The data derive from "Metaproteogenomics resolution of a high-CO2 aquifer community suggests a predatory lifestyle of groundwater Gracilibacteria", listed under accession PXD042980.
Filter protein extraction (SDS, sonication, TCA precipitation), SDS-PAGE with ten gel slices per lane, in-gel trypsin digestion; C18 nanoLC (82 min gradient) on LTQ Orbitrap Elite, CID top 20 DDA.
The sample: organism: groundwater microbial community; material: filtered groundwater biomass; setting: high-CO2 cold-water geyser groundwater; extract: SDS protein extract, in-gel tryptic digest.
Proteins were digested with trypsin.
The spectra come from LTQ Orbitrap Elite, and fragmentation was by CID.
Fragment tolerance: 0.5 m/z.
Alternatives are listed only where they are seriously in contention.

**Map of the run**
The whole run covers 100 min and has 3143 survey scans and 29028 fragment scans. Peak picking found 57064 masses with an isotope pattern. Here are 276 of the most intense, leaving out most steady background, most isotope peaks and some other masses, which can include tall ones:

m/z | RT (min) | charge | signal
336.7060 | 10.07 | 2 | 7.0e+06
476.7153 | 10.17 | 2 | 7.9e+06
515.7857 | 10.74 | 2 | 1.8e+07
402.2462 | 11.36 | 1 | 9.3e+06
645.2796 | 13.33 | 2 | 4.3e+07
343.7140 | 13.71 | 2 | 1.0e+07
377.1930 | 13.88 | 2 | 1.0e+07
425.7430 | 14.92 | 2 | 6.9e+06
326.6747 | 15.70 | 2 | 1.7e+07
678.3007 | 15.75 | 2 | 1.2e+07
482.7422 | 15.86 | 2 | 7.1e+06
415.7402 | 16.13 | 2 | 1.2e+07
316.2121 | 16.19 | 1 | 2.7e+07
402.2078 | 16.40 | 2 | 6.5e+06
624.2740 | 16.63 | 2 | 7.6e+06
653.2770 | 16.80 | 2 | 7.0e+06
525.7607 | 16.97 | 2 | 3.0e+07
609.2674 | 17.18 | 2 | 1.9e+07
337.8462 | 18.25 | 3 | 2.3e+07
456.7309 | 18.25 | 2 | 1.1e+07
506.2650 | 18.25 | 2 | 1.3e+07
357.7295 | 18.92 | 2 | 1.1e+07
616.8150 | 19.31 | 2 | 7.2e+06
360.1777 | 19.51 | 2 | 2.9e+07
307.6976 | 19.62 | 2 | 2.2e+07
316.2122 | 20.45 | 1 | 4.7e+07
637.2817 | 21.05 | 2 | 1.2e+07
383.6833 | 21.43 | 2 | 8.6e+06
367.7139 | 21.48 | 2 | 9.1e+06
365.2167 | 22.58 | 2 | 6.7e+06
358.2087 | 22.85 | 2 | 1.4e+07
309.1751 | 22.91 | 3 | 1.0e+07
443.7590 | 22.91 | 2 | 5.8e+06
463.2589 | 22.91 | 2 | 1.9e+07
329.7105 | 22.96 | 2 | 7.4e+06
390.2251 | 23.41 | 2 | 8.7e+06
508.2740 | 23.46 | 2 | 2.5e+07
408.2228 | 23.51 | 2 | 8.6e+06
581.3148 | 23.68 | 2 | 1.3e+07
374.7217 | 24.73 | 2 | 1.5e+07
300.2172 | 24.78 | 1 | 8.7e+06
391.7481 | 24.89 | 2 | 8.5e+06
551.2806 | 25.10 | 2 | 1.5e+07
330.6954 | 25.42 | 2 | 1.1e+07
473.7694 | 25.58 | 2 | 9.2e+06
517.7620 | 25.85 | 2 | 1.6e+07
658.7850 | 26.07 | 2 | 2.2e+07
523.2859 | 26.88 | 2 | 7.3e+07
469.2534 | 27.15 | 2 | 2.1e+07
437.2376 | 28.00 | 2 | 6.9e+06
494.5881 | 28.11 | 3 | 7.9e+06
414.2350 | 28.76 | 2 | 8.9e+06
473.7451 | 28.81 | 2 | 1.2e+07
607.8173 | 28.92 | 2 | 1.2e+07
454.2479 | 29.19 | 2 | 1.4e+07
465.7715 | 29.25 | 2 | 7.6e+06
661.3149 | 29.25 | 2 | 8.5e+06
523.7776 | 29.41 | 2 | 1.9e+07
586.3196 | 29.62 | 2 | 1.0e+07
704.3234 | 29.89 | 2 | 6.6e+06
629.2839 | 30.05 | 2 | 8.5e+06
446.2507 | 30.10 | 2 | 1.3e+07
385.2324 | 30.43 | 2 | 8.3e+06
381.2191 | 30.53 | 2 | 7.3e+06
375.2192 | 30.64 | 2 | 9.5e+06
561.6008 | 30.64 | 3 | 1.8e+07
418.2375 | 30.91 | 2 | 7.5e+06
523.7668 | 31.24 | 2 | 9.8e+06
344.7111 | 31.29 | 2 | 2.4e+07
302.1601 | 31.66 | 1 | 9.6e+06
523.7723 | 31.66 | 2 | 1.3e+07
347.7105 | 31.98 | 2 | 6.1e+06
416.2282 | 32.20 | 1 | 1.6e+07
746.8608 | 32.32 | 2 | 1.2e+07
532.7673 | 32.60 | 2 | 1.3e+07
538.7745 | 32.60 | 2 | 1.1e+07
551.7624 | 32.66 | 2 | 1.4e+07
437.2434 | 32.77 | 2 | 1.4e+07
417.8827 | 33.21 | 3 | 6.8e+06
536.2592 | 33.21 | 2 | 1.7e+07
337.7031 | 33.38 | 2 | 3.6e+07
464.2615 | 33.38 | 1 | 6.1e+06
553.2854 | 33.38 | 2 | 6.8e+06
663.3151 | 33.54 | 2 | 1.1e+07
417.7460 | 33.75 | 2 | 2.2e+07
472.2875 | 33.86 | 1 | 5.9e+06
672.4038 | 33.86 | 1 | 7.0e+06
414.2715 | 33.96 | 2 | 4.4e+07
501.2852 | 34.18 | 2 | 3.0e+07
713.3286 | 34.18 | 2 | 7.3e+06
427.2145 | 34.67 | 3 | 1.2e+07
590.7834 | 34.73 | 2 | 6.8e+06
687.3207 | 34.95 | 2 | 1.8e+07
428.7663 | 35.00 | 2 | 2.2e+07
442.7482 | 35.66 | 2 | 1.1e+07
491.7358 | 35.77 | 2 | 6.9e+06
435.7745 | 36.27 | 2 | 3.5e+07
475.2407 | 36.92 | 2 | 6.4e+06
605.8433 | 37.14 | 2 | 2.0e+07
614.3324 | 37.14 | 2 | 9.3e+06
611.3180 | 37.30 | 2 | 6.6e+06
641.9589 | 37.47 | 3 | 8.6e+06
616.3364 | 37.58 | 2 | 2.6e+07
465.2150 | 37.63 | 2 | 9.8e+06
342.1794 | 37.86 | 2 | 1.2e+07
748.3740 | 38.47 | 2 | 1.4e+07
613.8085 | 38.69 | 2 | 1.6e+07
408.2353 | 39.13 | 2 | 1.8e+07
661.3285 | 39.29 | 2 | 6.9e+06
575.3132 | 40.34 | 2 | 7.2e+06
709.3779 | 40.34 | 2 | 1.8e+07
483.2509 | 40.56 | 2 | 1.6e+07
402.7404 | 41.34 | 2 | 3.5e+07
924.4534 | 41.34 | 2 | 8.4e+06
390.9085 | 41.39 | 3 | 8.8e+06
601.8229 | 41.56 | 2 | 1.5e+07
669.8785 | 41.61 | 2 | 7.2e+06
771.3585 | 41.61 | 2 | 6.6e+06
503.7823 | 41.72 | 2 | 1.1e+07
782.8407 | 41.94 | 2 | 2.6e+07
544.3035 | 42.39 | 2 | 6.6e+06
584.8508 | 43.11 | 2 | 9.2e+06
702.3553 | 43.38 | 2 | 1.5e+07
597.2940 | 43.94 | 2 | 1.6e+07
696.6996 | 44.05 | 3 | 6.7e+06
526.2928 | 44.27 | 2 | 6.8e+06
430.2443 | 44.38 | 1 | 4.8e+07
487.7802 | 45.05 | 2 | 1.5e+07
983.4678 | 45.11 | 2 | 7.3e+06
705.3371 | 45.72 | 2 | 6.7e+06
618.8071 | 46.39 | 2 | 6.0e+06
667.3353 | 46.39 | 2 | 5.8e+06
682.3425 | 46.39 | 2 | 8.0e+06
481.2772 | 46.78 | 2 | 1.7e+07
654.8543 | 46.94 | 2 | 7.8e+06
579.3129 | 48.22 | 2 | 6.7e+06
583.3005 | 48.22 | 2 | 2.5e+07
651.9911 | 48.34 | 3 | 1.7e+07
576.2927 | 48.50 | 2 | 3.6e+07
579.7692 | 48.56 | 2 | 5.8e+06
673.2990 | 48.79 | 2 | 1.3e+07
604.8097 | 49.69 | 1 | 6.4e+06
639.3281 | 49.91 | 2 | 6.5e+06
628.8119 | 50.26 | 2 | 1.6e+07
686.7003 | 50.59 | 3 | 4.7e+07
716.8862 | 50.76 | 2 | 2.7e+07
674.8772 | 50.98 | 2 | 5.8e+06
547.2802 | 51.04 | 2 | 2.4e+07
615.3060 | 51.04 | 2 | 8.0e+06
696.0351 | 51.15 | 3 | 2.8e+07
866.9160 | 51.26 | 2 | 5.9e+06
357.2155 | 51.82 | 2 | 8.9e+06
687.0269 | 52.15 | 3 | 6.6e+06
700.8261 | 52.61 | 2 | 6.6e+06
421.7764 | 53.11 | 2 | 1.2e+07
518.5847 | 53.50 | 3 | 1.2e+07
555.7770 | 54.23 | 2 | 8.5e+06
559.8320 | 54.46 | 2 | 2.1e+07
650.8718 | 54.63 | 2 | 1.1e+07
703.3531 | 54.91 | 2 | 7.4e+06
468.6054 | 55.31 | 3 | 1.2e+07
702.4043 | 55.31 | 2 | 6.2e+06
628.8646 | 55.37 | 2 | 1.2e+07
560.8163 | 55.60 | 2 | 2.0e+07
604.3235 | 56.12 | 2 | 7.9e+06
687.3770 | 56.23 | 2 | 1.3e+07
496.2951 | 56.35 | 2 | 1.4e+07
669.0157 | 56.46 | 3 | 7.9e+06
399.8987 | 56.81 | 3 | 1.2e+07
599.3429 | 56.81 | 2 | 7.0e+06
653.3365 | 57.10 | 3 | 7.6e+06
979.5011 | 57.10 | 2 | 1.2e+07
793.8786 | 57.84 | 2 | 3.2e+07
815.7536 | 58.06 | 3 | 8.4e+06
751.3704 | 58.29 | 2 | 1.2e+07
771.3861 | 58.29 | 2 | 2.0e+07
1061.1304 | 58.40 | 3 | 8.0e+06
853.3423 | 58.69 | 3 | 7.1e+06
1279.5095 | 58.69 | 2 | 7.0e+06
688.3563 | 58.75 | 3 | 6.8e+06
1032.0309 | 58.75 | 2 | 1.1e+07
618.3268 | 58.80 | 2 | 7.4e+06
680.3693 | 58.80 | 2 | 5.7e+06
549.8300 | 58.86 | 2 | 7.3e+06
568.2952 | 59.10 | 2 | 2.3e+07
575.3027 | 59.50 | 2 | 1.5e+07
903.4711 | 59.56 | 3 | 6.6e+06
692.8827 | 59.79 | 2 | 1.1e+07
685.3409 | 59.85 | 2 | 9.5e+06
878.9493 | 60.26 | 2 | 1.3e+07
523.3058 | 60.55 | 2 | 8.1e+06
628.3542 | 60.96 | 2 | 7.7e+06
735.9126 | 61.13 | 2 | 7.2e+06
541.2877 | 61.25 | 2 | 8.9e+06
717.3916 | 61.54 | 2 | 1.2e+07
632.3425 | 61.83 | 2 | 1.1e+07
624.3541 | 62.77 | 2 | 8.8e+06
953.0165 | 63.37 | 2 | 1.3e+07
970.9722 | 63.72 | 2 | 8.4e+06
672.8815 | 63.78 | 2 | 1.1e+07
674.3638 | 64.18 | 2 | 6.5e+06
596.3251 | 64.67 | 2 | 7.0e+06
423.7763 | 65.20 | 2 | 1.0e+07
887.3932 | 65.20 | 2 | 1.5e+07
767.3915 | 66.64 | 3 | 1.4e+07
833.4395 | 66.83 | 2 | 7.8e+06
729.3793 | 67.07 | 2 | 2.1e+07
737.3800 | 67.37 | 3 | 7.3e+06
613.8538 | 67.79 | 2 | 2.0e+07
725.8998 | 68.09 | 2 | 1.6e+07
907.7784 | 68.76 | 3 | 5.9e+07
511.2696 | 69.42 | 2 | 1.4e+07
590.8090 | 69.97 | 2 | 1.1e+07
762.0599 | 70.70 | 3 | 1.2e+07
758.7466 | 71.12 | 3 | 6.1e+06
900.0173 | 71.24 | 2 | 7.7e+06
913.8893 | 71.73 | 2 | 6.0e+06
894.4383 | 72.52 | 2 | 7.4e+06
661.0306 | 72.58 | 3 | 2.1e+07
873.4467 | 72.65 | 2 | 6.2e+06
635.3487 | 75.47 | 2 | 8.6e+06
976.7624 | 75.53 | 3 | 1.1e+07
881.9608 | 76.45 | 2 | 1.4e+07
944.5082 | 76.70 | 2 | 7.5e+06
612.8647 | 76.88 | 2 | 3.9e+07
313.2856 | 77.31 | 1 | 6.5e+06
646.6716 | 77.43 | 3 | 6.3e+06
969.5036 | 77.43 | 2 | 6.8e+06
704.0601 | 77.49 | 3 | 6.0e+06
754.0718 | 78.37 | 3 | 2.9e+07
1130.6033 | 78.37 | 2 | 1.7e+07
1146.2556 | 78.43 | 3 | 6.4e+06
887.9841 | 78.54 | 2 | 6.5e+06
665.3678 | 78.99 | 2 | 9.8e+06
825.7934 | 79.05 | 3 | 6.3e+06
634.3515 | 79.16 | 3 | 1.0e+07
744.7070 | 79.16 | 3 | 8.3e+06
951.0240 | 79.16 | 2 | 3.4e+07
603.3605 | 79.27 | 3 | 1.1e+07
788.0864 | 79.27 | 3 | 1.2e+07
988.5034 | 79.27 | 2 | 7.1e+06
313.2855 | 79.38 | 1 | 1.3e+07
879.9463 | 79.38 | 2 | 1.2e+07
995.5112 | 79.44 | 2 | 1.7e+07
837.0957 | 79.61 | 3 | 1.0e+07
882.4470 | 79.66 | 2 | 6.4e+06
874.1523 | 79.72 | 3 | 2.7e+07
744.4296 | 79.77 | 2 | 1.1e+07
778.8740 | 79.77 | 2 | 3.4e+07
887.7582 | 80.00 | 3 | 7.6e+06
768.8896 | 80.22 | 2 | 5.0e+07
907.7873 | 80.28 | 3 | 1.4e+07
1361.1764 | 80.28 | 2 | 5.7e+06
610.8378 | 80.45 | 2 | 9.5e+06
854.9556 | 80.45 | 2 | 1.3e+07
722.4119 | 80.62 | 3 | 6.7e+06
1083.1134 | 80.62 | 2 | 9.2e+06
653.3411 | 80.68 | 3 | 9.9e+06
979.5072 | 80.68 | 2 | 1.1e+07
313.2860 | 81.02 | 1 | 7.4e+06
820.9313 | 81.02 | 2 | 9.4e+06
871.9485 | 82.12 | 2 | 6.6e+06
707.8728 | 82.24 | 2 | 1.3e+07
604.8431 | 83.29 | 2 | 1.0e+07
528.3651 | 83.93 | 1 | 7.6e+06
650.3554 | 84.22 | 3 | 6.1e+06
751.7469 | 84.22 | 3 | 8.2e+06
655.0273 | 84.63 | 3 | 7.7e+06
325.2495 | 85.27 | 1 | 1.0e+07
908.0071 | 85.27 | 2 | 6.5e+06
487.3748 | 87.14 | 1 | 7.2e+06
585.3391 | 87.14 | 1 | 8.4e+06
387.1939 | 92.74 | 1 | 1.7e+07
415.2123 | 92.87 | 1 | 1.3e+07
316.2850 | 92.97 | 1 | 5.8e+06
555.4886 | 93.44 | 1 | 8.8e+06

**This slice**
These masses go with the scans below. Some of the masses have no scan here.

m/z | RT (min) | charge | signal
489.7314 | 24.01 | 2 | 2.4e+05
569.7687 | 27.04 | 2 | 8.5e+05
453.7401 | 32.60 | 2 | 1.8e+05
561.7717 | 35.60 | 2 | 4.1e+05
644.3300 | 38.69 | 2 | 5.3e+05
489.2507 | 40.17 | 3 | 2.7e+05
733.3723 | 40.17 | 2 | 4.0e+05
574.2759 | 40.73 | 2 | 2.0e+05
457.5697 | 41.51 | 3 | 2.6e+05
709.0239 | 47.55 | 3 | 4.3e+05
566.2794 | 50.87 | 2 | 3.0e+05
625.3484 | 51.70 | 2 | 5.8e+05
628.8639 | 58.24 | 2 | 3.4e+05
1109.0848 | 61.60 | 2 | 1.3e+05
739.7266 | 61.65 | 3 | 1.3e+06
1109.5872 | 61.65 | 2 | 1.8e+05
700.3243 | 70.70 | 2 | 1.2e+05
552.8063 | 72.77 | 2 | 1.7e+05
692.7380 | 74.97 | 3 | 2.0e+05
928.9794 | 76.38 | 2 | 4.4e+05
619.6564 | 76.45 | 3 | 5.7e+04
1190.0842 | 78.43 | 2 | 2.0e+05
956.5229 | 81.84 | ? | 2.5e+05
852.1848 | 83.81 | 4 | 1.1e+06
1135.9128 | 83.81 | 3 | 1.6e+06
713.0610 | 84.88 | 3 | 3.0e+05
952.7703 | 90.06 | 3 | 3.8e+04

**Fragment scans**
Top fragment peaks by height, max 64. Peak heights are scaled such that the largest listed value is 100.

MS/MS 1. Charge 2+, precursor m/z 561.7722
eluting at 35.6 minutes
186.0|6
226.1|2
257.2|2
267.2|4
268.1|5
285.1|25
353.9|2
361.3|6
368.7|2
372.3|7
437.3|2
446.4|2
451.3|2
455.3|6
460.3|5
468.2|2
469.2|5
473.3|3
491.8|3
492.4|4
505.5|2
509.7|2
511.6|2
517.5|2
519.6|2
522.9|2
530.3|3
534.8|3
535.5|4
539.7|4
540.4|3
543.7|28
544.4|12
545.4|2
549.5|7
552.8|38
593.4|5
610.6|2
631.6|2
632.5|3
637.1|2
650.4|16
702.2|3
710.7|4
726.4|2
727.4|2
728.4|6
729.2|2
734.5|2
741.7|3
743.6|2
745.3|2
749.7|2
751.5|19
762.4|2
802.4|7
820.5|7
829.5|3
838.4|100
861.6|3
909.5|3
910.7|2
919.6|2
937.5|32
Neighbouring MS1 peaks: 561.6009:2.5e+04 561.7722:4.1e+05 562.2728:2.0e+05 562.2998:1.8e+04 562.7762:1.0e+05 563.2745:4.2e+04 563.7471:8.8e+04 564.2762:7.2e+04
Possible peptides:
#1 NAVSTGTMWR - firm, 99%
Assigned peaks: 257.2 a3 | 267.2 b3-18 | 268.1 b3-17 | 285.1 b3 | 361.3 y2 | 372.3 b4 | 455.3 b5-18 | 473.3 b5 | 492.4 y3 | 530.3 b6 | 552.8 parent-18^2+ | 593.4 y4 | 632.5 y5-18 | 650.4 y5 | 745.3 b8-17 | 751.5 y6 | 762.4 b8 | 820.5 y7-18 | 838.4 y7 | 937.5 y8

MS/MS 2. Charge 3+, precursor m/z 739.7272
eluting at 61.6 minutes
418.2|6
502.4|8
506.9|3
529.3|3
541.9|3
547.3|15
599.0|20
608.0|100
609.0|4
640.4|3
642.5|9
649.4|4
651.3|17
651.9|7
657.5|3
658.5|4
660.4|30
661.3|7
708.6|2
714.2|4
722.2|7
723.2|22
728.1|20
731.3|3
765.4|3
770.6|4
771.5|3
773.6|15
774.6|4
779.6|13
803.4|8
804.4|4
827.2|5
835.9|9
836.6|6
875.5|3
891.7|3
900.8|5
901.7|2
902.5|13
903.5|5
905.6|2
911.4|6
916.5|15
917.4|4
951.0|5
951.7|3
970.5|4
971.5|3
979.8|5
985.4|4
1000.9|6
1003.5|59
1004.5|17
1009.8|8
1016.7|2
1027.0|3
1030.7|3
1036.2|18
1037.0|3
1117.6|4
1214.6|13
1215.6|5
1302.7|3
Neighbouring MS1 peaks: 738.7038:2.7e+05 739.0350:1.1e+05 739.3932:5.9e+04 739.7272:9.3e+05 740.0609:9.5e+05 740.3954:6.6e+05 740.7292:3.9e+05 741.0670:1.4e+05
Possible peptides:
#1 KAPVYDELSPSQELLETGIK - firm, 99%
Assigned peaks: 418.2 y4 | 502.4 b9^2+ | 529.3 y5-18 | 547.3 y5 | 599.0 y11-18^2+ | 608.0 y11^2+ | 642.5 y12-18^2+ or y6-18 | 651.3 y12^2+ | 658.5 b12^2+ | 660.4 y6 | 661.3 y6 iso1 | 723.2 b13^2+ | 773.6 y7 | 774.6 y7 iso1 | 779.6 b14^2+ | 803.4 b7 | 804.4 b7 iso1 | 835.9 b15^2+ | 902.5 y8 | 903.5 y8 iso1 | 911.4 y16^2+ | 916.5 b8 | 917.4 b8 iso1 | 951.0 b17^2+ | 1003.5 b9 | 1004.5 b9 iso1 | 1030.7 y9 | 1036.2 b19^2+ or y19-18^2+ | 1117.6 y10 | 1214.6 y11 | 1215.6 y11 iso1

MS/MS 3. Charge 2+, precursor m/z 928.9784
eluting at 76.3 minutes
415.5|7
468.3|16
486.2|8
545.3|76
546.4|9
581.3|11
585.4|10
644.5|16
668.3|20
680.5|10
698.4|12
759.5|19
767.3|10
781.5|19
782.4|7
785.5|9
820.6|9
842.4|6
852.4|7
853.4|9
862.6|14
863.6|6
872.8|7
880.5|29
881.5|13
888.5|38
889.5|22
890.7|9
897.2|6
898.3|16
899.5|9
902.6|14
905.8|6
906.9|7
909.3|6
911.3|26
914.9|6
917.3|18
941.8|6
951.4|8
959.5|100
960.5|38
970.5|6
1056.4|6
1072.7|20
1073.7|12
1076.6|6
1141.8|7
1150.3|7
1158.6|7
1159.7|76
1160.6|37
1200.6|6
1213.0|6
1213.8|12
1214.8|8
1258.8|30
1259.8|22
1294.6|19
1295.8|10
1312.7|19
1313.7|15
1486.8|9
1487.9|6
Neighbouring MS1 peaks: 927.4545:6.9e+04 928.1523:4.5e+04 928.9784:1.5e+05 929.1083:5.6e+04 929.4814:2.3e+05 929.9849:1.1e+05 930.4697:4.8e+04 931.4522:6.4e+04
Possible peptides:
#1 EGAIDIVSIAEDVPAETK - firm, 99%
Assigned peaks: 468.3 b5-18 | 486.2 b5 | 545.3 y5 | 546.4 y5 iso1 | 581.3 b6-18 | 644.5 y6 | 680.5 b7-18 | 698.4 b7 | 759.5 y7 | 785.5 b8 | 880.5 b9-18 | 881.5 b9-18 iso1 | 888.5 y8 | 889.5 y8 iso1 | 959.5 y9 | 960.5 y9 iso1 | 1072.7 y10 | 1073.7 y10 iso1 | 1141.8 y11-18 | 1159.7 y11 | 1160.6 y11 iso1 | 1213.8 b12 | 1214.8 b12 iso1 | 1258.8 y12 | 1259.8 y12 iso1 | 1294.6 b13-18 | 1295.8 b13-18 iso1 | 1312.7 b13 | 1313.7 b13 iso1 | 1486.8 y14 | 1487.9 y14 iso1

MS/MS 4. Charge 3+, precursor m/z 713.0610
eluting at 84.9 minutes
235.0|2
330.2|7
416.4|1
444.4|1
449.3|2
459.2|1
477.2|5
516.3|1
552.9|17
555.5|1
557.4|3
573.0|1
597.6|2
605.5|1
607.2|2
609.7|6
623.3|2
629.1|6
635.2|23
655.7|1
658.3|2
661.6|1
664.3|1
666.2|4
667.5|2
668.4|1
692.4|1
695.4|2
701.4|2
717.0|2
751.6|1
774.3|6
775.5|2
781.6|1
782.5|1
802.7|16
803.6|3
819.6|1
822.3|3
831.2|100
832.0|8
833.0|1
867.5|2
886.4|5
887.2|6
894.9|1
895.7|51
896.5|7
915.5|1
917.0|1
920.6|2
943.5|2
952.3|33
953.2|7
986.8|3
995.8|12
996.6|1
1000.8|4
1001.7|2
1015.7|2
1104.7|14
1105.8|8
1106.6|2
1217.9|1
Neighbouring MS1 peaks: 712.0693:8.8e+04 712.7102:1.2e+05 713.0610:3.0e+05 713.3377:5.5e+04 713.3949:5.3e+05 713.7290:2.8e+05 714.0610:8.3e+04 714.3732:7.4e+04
Possible peptides:
#1 FSLEGGDTLIPLLDHLLQR - firm, 99%
Assigned peaks: 330.2 b3-18 | 477.2 b4 | 552.9 y9^2+ | 609.7 y10^2+ | 635.2 y17^3+ | 774.3 y13^2+ | 802.7 y14^2+ | 831.2 y15^2+ | 886.4 y16-18^2+ | 895.7 y16^2+ | 952.3 y17^2+ | 995.8 y18^2+ | 1104.7 y9 | 1105.8 y9 iso1

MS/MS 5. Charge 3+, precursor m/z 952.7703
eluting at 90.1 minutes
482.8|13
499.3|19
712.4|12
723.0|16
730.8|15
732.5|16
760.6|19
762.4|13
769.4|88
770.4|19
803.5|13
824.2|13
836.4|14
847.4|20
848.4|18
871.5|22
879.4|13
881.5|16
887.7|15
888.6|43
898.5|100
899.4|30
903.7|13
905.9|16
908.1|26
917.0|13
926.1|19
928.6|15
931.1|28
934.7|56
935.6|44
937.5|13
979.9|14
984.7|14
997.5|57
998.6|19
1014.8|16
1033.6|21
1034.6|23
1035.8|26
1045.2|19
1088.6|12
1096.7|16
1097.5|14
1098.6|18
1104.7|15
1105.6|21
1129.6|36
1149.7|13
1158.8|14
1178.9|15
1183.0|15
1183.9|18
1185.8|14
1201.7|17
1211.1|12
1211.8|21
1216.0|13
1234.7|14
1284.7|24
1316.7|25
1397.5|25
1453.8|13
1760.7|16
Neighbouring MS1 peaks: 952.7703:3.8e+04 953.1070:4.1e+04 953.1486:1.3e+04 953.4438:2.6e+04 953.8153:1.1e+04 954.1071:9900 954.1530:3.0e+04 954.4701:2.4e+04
Possible peptides:
#1 EGVITVEDGSGLEN[+0.9840]ELDVVEGM[+15.9949]QFDR selected as M+2 - fair, 75%
#2 EGVITVEDGSGLENELDVVEGM[+15.9949]QFDR selected as M+3 - speculative, 15%
Deamidation and a 13C precursor both add about 1 Da.
Assigned peaks (best match): 499.3 y8^2+ | 712.4 y5 | 769.4 y6 | 770.4 y6 iso1 | 898.5 y7 | 899.4 y7 iso1 | 905.9 y15^2+ | 934.7 y16^2+ | 997.5 y8 | 998.6 y8 iso1 | 1034.6 b20-18^2+ | 1096.7 y9 | 1097.5 y9 iso1 | 1129.6 a12 | 1211.8 y10 | 1453.8 y12

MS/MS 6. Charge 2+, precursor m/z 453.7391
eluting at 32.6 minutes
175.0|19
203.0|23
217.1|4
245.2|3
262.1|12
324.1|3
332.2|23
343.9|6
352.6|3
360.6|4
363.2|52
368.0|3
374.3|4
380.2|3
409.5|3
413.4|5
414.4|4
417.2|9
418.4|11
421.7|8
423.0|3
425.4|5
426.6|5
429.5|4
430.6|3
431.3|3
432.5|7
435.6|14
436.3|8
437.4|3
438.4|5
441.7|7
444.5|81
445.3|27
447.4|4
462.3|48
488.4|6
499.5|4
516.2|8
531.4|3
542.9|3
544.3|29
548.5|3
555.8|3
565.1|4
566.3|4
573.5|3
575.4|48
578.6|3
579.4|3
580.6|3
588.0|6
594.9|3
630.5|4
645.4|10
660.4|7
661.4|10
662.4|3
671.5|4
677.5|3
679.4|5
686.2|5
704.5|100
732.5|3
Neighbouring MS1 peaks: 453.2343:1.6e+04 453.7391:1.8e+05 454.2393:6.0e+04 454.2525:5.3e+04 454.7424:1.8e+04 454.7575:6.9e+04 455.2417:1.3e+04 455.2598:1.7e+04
Possible peptides:
#1 AMELVTSR - good, 95%
Assigned peaks: 175.0 y1 or a2 | 203.0 b2 | 245.2 y2-17 | 262.1 y2 | 332.2 b3 | 363.2 y3 | 417.2 a4 | 418.4 y7^2+ | 444.5 parent-18^2+ | 462.3 y4 | 544.3 b5 | 575.4 y5 | 645.4 b6 | 704.5 y6

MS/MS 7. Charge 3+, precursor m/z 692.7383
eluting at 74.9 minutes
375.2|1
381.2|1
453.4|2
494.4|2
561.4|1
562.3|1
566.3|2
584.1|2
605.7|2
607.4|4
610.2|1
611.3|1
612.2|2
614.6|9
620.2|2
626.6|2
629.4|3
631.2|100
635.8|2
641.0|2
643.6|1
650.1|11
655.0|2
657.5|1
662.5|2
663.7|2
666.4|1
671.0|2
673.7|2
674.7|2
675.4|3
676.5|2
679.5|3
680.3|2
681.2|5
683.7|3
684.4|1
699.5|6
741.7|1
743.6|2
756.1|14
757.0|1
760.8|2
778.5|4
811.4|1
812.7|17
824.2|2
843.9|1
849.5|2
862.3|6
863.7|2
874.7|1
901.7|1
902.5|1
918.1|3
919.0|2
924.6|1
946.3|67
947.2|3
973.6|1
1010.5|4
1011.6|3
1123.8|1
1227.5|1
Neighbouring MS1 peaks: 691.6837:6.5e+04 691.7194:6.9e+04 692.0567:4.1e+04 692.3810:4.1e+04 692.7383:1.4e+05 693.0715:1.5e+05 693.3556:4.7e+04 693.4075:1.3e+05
Possible peptides:
#1 GQPAVLIVAPLSGHYATLLR - good, 90%
Assigned peaks: 614.6 y11^2+ | 631.2 y18^3+ | 641.0 y12-18^2+ | 650.1 y12^2+ | 679.5 b7 | 699.5 y13^2+ | 756.1 y14^2+ | 778.5 b8 | 812.7 y15^2+ | 862.3 y16^2+ | 946.3 y18^2+

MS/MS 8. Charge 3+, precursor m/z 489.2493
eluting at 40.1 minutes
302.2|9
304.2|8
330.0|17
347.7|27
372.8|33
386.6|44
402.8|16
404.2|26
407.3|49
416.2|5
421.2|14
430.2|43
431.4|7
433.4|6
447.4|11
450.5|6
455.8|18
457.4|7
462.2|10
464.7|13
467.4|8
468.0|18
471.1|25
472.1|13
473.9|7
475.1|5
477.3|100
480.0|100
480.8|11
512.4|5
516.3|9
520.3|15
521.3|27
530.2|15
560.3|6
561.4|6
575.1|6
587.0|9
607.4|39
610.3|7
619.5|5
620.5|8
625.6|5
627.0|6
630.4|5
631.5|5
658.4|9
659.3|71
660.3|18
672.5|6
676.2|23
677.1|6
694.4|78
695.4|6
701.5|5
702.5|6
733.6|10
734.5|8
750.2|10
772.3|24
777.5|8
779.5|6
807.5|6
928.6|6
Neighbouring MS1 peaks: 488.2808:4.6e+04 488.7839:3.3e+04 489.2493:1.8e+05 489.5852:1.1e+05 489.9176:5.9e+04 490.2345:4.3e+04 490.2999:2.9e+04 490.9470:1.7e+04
Possible peptides:
#1 M[+15.9949]RPEEISSIIM[+15.9949]K - firm, 99%
Assigned peaks: 304.2 b2 | 347.7 y6^2+ | 386.6 b6^2+ | 404.2 y7^2+ | 407.3 y3 | 421.2 b7-18^2+ | 430.2 b7^2+ | 473.9 b8^2+ | 520.3 y4 | 521.3 b9-18^2+ | 530.2 b4 or b9^2+ | 587.0 b10^2+ | 607.4 y5 | 659.3 b5 | 694.4 y6 | 695.4 y6 iso1 | 772.3 b6 | 807.5 y7

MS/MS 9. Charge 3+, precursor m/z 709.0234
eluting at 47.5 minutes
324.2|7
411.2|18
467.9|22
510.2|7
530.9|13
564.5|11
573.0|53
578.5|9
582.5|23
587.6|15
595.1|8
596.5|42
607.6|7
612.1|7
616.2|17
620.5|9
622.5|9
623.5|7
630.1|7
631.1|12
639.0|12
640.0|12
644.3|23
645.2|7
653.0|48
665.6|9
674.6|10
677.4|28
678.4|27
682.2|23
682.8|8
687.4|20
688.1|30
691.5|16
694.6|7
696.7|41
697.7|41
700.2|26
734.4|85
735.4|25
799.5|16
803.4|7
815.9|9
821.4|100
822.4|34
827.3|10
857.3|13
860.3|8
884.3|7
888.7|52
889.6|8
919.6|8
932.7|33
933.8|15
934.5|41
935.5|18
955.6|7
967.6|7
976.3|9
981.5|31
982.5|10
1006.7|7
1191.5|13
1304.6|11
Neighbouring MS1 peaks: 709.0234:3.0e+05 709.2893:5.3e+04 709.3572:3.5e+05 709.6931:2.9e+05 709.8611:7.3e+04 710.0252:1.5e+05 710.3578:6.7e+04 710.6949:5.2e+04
Possible peptides:
#1 WYGM[+15.9949]KPTTPIISGGM[+15.9949]NALR - firm, 99%
Assigned peaks: 411.2 y8^2+ | 467.9 y9^2+ | 530.9 b9-18^2+ | 573.0 y11^2+ | 596.5 b10^2+ | 653.0 b11^2+ | 677.4 y6 | 687.4 b12-18^2+ | 696.7 b12^2+ | 734.4 y7 | 735.4 y7 iso1 | 803.4 y8-18 | 821.4 y8 | 822.4 y8 iso1 | 827.3 b15^2+ | 860.3 y16^2+ | 888.7 y17^2+ | 919.6 b17^2+ | 934.5 y9 | 935.5 y9 iso1 | 976.3 b18^2+ | 981.5 b8 | 982.5 b8 iso1 | 1191.5 b10 | 1304.6 b11

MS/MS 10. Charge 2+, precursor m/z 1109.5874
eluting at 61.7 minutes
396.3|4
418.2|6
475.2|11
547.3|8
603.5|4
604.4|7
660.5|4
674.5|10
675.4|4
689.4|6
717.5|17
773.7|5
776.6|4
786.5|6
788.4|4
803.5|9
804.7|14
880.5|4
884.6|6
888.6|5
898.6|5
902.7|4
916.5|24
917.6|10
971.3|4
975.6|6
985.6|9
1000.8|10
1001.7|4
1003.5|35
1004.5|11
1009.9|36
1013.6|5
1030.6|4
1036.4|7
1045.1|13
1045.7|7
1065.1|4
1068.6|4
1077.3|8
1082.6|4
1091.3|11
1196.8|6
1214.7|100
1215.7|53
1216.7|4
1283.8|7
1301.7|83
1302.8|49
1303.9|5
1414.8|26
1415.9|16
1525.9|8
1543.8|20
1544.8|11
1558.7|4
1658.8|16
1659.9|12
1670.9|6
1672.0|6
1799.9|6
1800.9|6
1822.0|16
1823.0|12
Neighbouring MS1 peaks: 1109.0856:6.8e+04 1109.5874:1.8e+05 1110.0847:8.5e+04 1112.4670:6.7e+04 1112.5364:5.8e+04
Possible peptides:
#1 KAPVYDELSPSQELLETGIK selected as M+1 - firm, 99%
Assigned peaks: 396.3 b4 | 418.2 y4 | 547.3 y5 | 660.5 y6 | 674.5 b6 | 675.4 b6 iso1 | 773.7 y7 | 786.5 b7-17 | 803.5 b7 | 884.6 y8-18 | 888.6 a8 | 898.6 b8-18 | 916.5 b8 | 917.6 b8 iso1 | 975.6 a9 | 985.6 b9-18 | 1000.8 y18-18^2+ | 1003.5 b9 | 1004.5 b9 iso1 | 1009.9 y18^2+ | 1013.6 y9-17 | 1030.6 y9 | 1045.1 y19^2+ | 1082.6 b10-18 | 1196.8 y11-18 | 1214.7 y11 | 1215.7 y11 iso1 | 1283.8 y12-18 | 1301.7 y12 | 1302.8 y12 iso1 | 1414.8 y13 | 1415.9 y13 iso1 | 1525.9 y14-18 | 1543.8 y14 | 1544.8 y14 iso1 | 1658.8 y15 | 1659.9 y15 iso1 | 1670.9 b15 | 1672.0 b15 iso1 | 1799.9 b16 | 1800.9 b16 iso1 | 1822.0 y16 | 1823.0 y16 iso1

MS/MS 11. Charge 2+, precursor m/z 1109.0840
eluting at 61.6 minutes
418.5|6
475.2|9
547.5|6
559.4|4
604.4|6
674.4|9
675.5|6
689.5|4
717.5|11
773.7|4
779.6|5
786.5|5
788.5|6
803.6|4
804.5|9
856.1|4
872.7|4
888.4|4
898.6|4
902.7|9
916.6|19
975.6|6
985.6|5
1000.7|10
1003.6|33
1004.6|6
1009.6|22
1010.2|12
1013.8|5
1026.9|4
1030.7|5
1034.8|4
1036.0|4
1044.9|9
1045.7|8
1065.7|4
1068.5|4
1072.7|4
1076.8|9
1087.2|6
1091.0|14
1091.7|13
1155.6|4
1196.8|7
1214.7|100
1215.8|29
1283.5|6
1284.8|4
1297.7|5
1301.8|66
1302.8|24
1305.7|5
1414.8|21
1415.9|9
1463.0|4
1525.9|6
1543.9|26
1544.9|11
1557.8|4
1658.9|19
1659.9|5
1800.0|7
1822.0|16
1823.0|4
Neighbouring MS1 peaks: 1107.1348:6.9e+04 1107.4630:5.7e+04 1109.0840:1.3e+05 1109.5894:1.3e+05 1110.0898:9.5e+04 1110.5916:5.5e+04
Same neutral mass as scan 2, at another charge and at about the same time. Recurring here: scan 2's b8, b9, y4, y5, y7, y9 and y11.
Possible peptides:
#1 KAPVYDELSPSQELLETGIK - firm, 99%
Assigned peaks: 418.5 y4 | 547.5 y5 | 559.4 b5 | 674.4 b6 | 773.7 y7 | 786.5 b7-17 | 898.6 b8-18 | 902.7 y8 or y16-18^2+ | 916.6 b8 | 975.6 a9 | 985.6 b9-18 | 1000.7 y18-18^2+ | 1003.6 b9 | 1004.6 b9 iso1 | 1009.6 y18^2+ | 1030.7 y9 | 1044.9 y19^2+ | 1072.7 a10 | 1196.8 y11-18 | 1214.7 y11 | 1215.8 y11 iso1 | 1284.8 y12-17 | 1297.7 b12-18 | 1301.8 y12 | 1302.8 y12 iso1 | 1414.8 y13 | 1415.9 y13 iso1 | 1525.9 y14-18 | 1543.9 y14 | 1544.9 y14 iso1 | 1557.8 b14 | 1658.9 y15 | 1659.9 y15 iso1 | 1800.0 b16 | 1822.0 y16 | 1823.0 y16 iso1

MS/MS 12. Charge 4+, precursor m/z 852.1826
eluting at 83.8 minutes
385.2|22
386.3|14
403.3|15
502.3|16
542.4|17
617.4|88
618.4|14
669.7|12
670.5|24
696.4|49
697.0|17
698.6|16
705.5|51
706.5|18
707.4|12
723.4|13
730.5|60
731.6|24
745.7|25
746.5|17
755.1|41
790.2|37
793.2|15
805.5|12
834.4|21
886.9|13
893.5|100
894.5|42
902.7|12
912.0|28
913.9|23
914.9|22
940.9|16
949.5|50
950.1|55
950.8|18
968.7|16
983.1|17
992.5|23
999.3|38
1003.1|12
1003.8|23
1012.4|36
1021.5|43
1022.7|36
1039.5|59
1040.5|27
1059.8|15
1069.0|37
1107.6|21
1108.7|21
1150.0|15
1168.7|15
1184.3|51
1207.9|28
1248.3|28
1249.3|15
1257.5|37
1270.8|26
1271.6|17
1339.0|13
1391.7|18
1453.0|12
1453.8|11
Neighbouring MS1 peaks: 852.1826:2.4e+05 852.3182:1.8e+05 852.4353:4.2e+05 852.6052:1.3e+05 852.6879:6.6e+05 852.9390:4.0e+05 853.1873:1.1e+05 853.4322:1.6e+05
Possible peptides:
#1 EFAIVALHSAPSDAVAEINSLYDVYLDVQQK - firm, 99%
Assigned peaks: 403.3 y3 | 502.3 y4 | 542.4 b5-18 | 617.4 y5 | 618.4 y5 iso1 | 705.5 b14^2+ | 730.5 y6 | 731.6 y6 iso1 | 755.1 b15^2+ | 790.2 b16^2+ | 893.5 y7 | 894.5 y7 iso1 | 902.7 b18-18^2+ | 912.0 b18^2+ | 913.9 y15^2+ | 949.5 y16^2+ | 968.7 b19^2+ | 992.5 y8 | 999.3 y17^2+ | 1003.1 b20-18^2+ | 1012.4 b20^2+ | 1021.5 b10-18 | 1039.5 b10 | 1040.5 b10 iso1 | 1069.0 b21^2+ | 1107.6 y9 | 1184.3 y21^2+ | 1207.9 b23^2+ | 1248.3 b24-18^2+ | 1257.5 b24^2+ | 1270.8 y10 | 1271.6 y10 iso1 | 1339.0 b25^2+ | 1391.7 b14-18 | 1453.0 b27^2+ | 1453.8 y12-17

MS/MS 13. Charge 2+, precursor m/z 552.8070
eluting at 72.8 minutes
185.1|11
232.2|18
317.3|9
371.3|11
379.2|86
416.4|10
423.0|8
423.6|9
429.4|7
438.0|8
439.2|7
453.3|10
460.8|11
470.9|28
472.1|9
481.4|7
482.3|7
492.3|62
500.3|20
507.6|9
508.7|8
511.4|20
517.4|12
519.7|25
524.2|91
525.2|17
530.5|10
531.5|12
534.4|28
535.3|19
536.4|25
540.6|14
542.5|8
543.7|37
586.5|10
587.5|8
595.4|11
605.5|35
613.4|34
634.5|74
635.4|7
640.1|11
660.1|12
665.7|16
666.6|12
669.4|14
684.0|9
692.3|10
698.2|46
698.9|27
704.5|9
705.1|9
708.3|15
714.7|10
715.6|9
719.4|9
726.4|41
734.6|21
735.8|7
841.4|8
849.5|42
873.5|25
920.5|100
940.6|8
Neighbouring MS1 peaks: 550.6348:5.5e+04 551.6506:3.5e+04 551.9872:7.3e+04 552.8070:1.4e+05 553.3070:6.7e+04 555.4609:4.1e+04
Possible peptides:
#1 ALADELLFGR - firm, 99%
Assigned peaks: 185.1 b2 | 232.2 y2 | 371.3 b4 | 379.2 y3 | 460.8 y8^2+ | 492.3 y4 | 500.3 b5 | 517.4 y9^2+ | 543.7 parent-18^2+ | 595.4 b6-18 | 605.5 y5 | 613.4 b6 | 726.4 b7 | 734.6 y6 | 849.5 y7 | 873.5 b8 | 920.5 y8

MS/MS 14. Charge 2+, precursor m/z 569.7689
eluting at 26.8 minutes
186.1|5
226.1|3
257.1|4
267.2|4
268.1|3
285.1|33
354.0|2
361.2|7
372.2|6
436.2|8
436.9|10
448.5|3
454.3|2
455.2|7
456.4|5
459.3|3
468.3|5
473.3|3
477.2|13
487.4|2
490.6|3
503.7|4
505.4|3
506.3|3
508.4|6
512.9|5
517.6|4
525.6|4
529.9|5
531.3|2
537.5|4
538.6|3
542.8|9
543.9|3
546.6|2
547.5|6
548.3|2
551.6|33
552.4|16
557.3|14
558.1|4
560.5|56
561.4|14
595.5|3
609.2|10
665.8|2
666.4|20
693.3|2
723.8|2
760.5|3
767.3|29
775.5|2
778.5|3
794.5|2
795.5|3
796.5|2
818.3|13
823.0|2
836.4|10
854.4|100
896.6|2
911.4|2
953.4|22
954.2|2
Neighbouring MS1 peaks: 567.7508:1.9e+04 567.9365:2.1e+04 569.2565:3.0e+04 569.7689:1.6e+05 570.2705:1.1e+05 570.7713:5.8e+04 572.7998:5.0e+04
Against scan 1, the neutral mass is about 15.99 Da heavier. Shared peaks include scan 1's b3, b4, b5 and y2. Shifted by that mass: scan 1's y3 to 508.4, y4 to 609.2, y5 to 666.4, y6 to 767.3, y7 to 854.4.
Possible peptides:
#1 NAVSTGTM[+15.9949]WR - firm, 99%
Assigned peaks: 186.1 b2 | 257.1 a3 | 267.2 b3-18 | 285.1 b3 | 361.2 y2 | 372.2 b4 | 455.2 b5-18 | 473.3 b5 | 477.2 y8^2+ | 508.4 y3 | 560.5 parent-18^2+ | 609.2 y4 | 666.4 y5 | 767.3 y6 | 836.4 y7-18 | 854.4 y7 | 953.4 y8 | 954.2 y8 iso1

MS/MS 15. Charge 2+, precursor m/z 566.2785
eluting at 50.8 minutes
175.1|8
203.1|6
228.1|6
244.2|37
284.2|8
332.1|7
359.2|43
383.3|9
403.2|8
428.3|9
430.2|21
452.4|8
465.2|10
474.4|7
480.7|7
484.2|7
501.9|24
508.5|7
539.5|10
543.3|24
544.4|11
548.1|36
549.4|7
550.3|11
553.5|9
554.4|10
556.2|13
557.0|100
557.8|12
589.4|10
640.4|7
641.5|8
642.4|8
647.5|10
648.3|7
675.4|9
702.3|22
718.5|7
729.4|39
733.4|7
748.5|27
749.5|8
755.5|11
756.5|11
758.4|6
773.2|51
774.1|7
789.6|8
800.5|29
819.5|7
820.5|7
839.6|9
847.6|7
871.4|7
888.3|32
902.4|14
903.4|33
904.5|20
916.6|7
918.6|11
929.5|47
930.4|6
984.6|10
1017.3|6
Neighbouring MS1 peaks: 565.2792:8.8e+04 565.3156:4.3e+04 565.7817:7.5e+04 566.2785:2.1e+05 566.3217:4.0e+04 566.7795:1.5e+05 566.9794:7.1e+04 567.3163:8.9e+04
Possible peptides:
#1 AMEAWLADPK - firm, 99%
Assigned peaks: 175.1 a2 | 203.1 b2 | 244.2 y2 | 332.1 b3 | 359.2 y3 | 403.2 b4 | 430.2 y4 | 465.2 y8^2+ | 543.3 y5 | 544.4 y5 iso1 | 557.0 parent-18^2+ | 589.4 b5 | 702.3 b6 | 729.4 y6 | 773.2 b7 | 774.1 b7 iso1 | 800.5 y7 | 888.3 b8 | 929.5 y8 | 930.4 y8 iso1

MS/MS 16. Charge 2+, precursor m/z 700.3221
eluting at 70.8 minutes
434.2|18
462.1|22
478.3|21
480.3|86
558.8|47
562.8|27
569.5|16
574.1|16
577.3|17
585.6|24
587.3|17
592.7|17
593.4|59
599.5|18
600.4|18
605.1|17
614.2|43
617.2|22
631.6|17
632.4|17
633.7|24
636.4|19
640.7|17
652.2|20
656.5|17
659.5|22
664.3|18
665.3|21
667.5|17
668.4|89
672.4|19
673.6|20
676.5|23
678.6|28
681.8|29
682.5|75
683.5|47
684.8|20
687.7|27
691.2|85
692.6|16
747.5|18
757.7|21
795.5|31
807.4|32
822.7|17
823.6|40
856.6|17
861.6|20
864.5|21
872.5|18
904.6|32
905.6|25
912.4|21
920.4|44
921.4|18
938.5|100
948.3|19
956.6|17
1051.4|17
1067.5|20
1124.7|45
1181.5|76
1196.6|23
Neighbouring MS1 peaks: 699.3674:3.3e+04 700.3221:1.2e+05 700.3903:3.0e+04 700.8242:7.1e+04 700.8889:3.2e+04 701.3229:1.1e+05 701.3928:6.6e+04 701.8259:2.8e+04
Possible peptides:
#1 M[+15.9949]AGWDMVIFEGK - firm, 99%
Assigned peaks: 434.2 a4 | 480.3 y4 | 562.8 y9^2+ | 577.3 b5 | 593.4 y5 | 691.2 parent-18^2+ | 807.4 b7 | 823.6 y7 | 920.4 b8 | 921.4 b8 iso1 | 938.5 y8 | 1067.5 b9 | 1124.7 y9 | 1181.5 y10 | 1196.6 b10

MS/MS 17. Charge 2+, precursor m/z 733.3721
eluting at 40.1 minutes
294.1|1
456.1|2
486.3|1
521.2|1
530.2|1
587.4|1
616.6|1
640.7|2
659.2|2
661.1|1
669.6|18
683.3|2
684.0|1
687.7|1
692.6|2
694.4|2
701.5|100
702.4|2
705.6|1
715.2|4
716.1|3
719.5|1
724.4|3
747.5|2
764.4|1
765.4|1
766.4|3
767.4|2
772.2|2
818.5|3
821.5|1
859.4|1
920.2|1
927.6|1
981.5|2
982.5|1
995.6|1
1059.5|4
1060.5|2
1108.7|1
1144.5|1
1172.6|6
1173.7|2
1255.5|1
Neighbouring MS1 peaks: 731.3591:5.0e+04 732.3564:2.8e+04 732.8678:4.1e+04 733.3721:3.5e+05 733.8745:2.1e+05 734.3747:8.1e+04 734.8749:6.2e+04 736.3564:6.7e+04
Possible peptides:
#1 M[+15.9949]RPEEISSIIM[+15.9949]K - good, 90%
Assigned peaks: 724.4 parent-18^2+ | 1059.5 b9 | 1060.5 b9 iso1 | 1172.6 b10 | 1173.7 b10 iso1

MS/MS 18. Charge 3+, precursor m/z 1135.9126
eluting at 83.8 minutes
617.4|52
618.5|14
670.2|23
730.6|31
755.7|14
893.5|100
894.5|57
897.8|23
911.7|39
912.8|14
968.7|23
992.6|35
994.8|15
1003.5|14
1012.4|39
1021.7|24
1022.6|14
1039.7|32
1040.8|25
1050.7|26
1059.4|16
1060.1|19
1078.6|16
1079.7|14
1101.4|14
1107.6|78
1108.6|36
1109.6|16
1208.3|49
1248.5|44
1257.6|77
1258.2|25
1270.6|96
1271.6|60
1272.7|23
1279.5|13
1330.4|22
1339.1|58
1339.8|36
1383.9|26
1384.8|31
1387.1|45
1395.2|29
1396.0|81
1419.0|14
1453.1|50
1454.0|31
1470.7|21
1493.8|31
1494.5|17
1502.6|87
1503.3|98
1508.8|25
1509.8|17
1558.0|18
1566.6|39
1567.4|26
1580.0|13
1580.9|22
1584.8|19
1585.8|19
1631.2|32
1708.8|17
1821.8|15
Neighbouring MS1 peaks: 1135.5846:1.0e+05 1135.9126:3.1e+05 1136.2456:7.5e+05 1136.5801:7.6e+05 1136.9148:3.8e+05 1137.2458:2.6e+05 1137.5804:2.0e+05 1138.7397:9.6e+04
The same neutral mass as scan 12, at another charge and at about the same time. The peaks in common include that scan's b25^2+, b27^2+, y5, y6, y7, y8, y9 and y10.
Possible peptides:
#1 EFAIVALHSAPSDAVAEINSLYDVYLDVQQK - firm, 99%
Assigned peaks: 617.4 y5 | 618.5 y5 iso1 | 670.2 b13^2+ | 730.6 y6 | 893.5 y7 | 894.5 y7 iso1 | 911.7 b18^2+ | 968.7 b19^2+ or b9 | 992.6 y8 | 1012.4 b20^2+ | 1021.7 b10-18 | 1022.6 b10-18 iso1 | 1039.7 b10 | 1040.8 b10 iso1 | 1107.6 y9 | 1108.6 y9 iso1 | 1257.6 b24^2+ | 1270.6 y10 | 1271.6 y10 iso1 | 1339.1 b25^2+ | 1383.9 y11 | 1395.2 b26^2+ | 1453.1 b27^2+ | 1470.7 y12 | 1502.6 b28^2+ | 1508.8 b15 | 1509.8 b15 iso1 | 1566.6 b29^2+ | 1580.0 b16 | 1584.8 y13 | 1585.8 y13 iso1

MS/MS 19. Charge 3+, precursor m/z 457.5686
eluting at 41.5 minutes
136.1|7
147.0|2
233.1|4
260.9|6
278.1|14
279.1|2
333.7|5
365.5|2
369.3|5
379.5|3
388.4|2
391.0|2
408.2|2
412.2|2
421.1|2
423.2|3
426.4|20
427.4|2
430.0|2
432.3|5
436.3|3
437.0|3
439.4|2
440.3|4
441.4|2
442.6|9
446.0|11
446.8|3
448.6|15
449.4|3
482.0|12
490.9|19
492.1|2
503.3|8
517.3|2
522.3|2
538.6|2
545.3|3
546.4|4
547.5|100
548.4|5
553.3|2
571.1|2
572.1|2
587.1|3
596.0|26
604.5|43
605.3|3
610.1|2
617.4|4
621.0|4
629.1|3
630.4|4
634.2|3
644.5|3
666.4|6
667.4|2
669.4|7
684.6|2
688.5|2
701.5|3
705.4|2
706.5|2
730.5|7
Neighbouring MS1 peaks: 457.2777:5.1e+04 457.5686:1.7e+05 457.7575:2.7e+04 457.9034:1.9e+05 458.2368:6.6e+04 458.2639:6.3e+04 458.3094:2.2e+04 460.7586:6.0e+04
Possible peptides:
#1 YNIENAYDKLK - firm, 99%
Assigned peaks: 278.1 b2 | 388.4 y3 | 426.4 y7^2+ | 482.0 y8-18^2+ | 490.9 y8^2+ | 547.5 y9^2+ | 604.5 y10^2+ | 634.2 b5 | 666.4 y5 | 667.4 y5 iso1 | 705.4 b6

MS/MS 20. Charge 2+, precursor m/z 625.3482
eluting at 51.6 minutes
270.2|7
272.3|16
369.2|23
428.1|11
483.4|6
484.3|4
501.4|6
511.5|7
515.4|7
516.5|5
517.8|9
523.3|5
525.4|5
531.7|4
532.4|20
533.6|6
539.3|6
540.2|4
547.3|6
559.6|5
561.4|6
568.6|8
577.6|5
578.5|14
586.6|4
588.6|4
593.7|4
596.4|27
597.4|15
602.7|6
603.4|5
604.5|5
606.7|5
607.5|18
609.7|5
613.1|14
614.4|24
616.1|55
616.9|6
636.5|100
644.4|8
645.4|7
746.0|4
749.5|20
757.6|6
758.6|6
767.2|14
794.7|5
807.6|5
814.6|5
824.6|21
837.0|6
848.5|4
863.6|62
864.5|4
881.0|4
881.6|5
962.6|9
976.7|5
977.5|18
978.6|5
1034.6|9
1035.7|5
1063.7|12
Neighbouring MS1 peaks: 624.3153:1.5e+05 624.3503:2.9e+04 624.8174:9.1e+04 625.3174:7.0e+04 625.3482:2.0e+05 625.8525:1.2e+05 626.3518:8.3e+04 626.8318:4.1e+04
Possible peptides:
#1 SVTVNIPAVAAHA - firm, 99%
Assigned peaks: 369.2 y4 or b4-18 | 483.4 b5-18 | 501.4 b5 | 532.4 y11^2+ | 596.4 b6-18 | 614.4 b6 | 616.1 parent-18^2+ | 636.5 y7 | 749.5 y8 | 863.6 y9 | 881.6 b9 | 962.6 y10 | 1063.7 y11

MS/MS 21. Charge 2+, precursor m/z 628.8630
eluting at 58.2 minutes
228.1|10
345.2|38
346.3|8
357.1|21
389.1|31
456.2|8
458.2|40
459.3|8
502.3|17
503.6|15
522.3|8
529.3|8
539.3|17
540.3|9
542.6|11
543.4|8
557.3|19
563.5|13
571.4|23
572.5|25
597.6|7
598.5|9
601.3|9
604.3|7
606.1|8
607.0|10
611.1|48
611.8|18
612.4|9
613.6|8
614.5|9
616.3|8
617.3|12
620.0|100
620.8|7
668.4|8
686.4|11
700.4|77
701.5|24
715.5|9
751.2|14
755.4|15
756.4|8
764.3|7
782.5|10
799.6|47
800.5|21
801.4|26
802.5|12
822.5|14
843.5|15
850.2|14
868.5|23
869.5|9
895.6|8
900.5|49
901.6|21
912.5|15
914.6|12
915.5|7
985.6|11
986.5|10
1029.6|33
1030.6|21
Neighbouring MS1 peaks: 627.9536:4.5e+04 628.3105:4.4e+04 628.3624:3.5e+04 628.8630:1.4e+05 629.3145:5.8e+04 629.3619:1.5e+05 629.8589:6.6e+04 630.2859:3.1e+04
Possible peptides:
#1 INETVEIIGLR - firm, 99%
Assigned peaks: 228.1 b2 | 345.2 y3 | 357.1 b3 | 458.2 b4 or y4 | 529.3 a5 | 539.3 b5-18 | 557.3 b5 | 571.4 y5 | 572.5 y10^2+ | 620.0 parent-18^2+ | 686.4 b6 | 700.4 y6 | 701.5 y6 iso1 | 782.5 y7-17 or b7-17 | 799.6 y7 | 800.5 y7 iso1 | 895.6 b8-17 | 900.5 y8 | 901.6 y8 iso1 | 912.5 b8 | 1029.6 y9 | 1030.6 y9 iso1

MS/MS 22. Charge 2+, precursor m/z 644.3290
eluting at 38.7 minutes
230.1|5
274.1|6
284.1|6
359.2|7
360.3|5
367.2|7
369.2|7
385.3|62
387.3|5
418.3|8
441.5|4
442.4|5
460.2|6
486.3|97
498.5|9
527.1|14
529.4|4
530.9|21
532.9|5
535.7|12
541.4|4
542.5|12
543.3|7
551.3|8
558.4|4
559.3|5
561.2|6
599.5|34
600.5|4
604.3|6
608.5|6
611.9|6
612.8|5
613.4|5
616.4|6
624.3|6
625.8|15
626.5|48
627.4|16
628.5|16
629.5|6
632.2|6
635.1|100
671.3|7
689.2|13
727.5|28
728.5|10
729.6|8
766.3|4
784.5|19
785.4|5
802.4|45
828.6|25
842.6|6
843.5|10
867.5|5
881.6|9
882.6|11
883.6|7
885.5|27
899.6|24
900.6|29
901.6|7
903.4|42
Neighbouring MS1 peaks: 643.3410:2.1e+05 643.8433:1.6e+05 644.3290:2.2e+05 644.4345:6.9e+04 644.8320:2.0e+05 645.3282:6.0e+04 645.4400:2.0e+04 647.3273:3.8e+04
Possible peptides:
#1 ADSDATQITPLR - firm, 99%
Assigned peaks: 274.1 b3 | 367.2 y3-18 | 385.3 y3 | 460.2 b5 | 486.3 y4 | 542.5 y10-18^2+ | 551.3 y10^2+ | 561.2 b6 | 599.5 y5 | 600.5 y5 iso1 | 635.1 parent-18^2+ | 671.3 b7-18 | 689.2 b7 | 727.5 y6 | 728.5 y6 iso1 | 802.4 b8 | 828.6 y7 | 881.6 y8-18 | 882.6 y8-17 | 883.6 y8-17 iso1 | 885.5 b9-18 | 899.6 y8 | 903.4 b9

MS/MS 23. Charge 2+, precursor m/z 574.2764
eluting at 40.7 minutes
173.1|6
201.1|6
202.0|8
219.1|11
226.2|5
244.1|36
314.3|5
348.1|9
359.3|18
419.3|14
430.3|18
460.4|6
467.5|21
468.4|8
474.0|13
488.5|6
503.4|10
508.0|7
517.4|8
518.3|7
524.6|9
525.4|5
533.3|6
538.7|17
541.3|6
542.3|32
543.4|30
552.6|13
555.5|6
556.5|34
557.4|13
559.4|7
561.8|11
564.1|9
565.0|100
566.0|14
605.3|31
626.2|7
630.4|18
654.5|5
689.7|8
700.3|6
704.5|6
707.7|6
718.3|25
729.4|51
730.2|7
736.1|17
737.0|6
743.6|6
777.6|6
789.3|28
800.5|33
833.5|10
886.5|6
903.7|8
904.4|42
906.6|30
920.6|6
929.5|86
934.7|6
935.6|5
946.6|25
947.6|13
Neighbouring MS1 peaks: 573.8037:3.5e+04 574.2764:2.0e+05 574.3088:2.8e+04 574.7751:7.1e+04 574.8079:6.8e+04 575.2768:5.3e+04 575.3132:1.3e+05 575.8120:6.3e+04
Against scan 15, the neutral mass is about 16.00 Da heavier. Recurring here: that scan's y2, y3, y4, y5, y6, y7 and y8. Shifted by that mass: scan 15's b2 to 219.1, b3 to 348.1, b4 to 419.3, b5 to 605.3, b6 to 718.3.
Possible peptides:
#1 AM[+15.9949]EAWLADPK - firm, 99%
Assigned peaks: 201.1 b2-18 | 219.1 b2 | 226.2 y2-18 | 244.1 y2 | 348.1 b3 | 359.3 y3 | 419.3 b4 | 430.3 y4 | 543.4 y5 | 565.0 parent-18^2+ | 605.3 b5 | 700.3 b6-18 | 718.3 b6 | 729.4 y6 | 789.3 b7 | 800.5 y7 | 886.5 b8-18 | 904.4 b8 | 929.5 y8

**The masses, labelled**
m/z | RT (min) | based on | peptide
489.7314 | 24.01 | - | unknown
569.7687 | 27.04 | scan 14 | NAVSTGTM[+15.9949]WR
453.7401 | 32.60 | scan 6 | AMELVTSR
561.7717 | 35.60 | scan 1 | NAVSTGTMWR
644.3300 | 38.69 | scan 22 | ADSDATQITPLR
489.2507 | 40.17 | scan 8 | M[+15.9949]RPEEISSIIM[+15.9949]K
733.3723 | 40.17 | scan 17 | M[+15.9949]RPEEISSIIM[+15.9949]K
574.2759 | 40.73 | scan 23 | AM[+15.9949]EAWLADPK
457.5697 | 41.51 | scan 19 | YNIENAYDKLK
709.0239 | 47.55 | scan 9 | WYGM[+15.9949]KPTTPIISGGM[+15.9949]NALR
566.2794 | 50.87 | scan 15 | AMEAWLADPK
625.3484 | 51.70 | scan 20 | SVTVNIPAVAAHA
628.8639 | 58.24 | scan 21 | INETVEIIGLR
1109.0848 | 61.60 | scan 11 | KAPVYDELSPSQELLETGIK
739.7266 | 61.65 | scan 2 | KAPVYDELSPSQELLETGIK
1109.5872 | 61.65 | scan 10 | KAPVYDELSPSQELLETGIK selected as M+1
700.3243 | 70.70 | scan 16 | M[+15.9949]AGWDMVIFEGK
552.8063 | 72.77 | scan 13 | ALADELLFGR
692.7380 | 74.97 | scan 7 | GQPAVLIVAPLSGHYATLLR
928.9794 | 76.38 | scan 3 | EGAIDIVSIAEDVPAETK
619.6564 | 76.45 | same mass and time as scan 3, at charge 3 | EGAIDIVSIAEDVPAETK
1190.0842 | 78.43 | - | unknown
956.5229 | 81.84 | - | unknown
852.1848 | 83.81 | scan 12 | EFAIVALHSAPSDAVAEINSLYDVYLDVQQK
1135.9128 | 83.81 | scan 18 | EFAIVALHSAPSDAVAEINSLYDVYLDVQQK
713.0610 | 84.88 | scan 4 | FSLEGGDTLIPLLDHLLQR
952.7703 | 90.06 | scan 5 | EGVITVEDGSGLEN[+0.9840]ELDVVEGM[+15.9949]QFDR selected as M+2 (uncertain)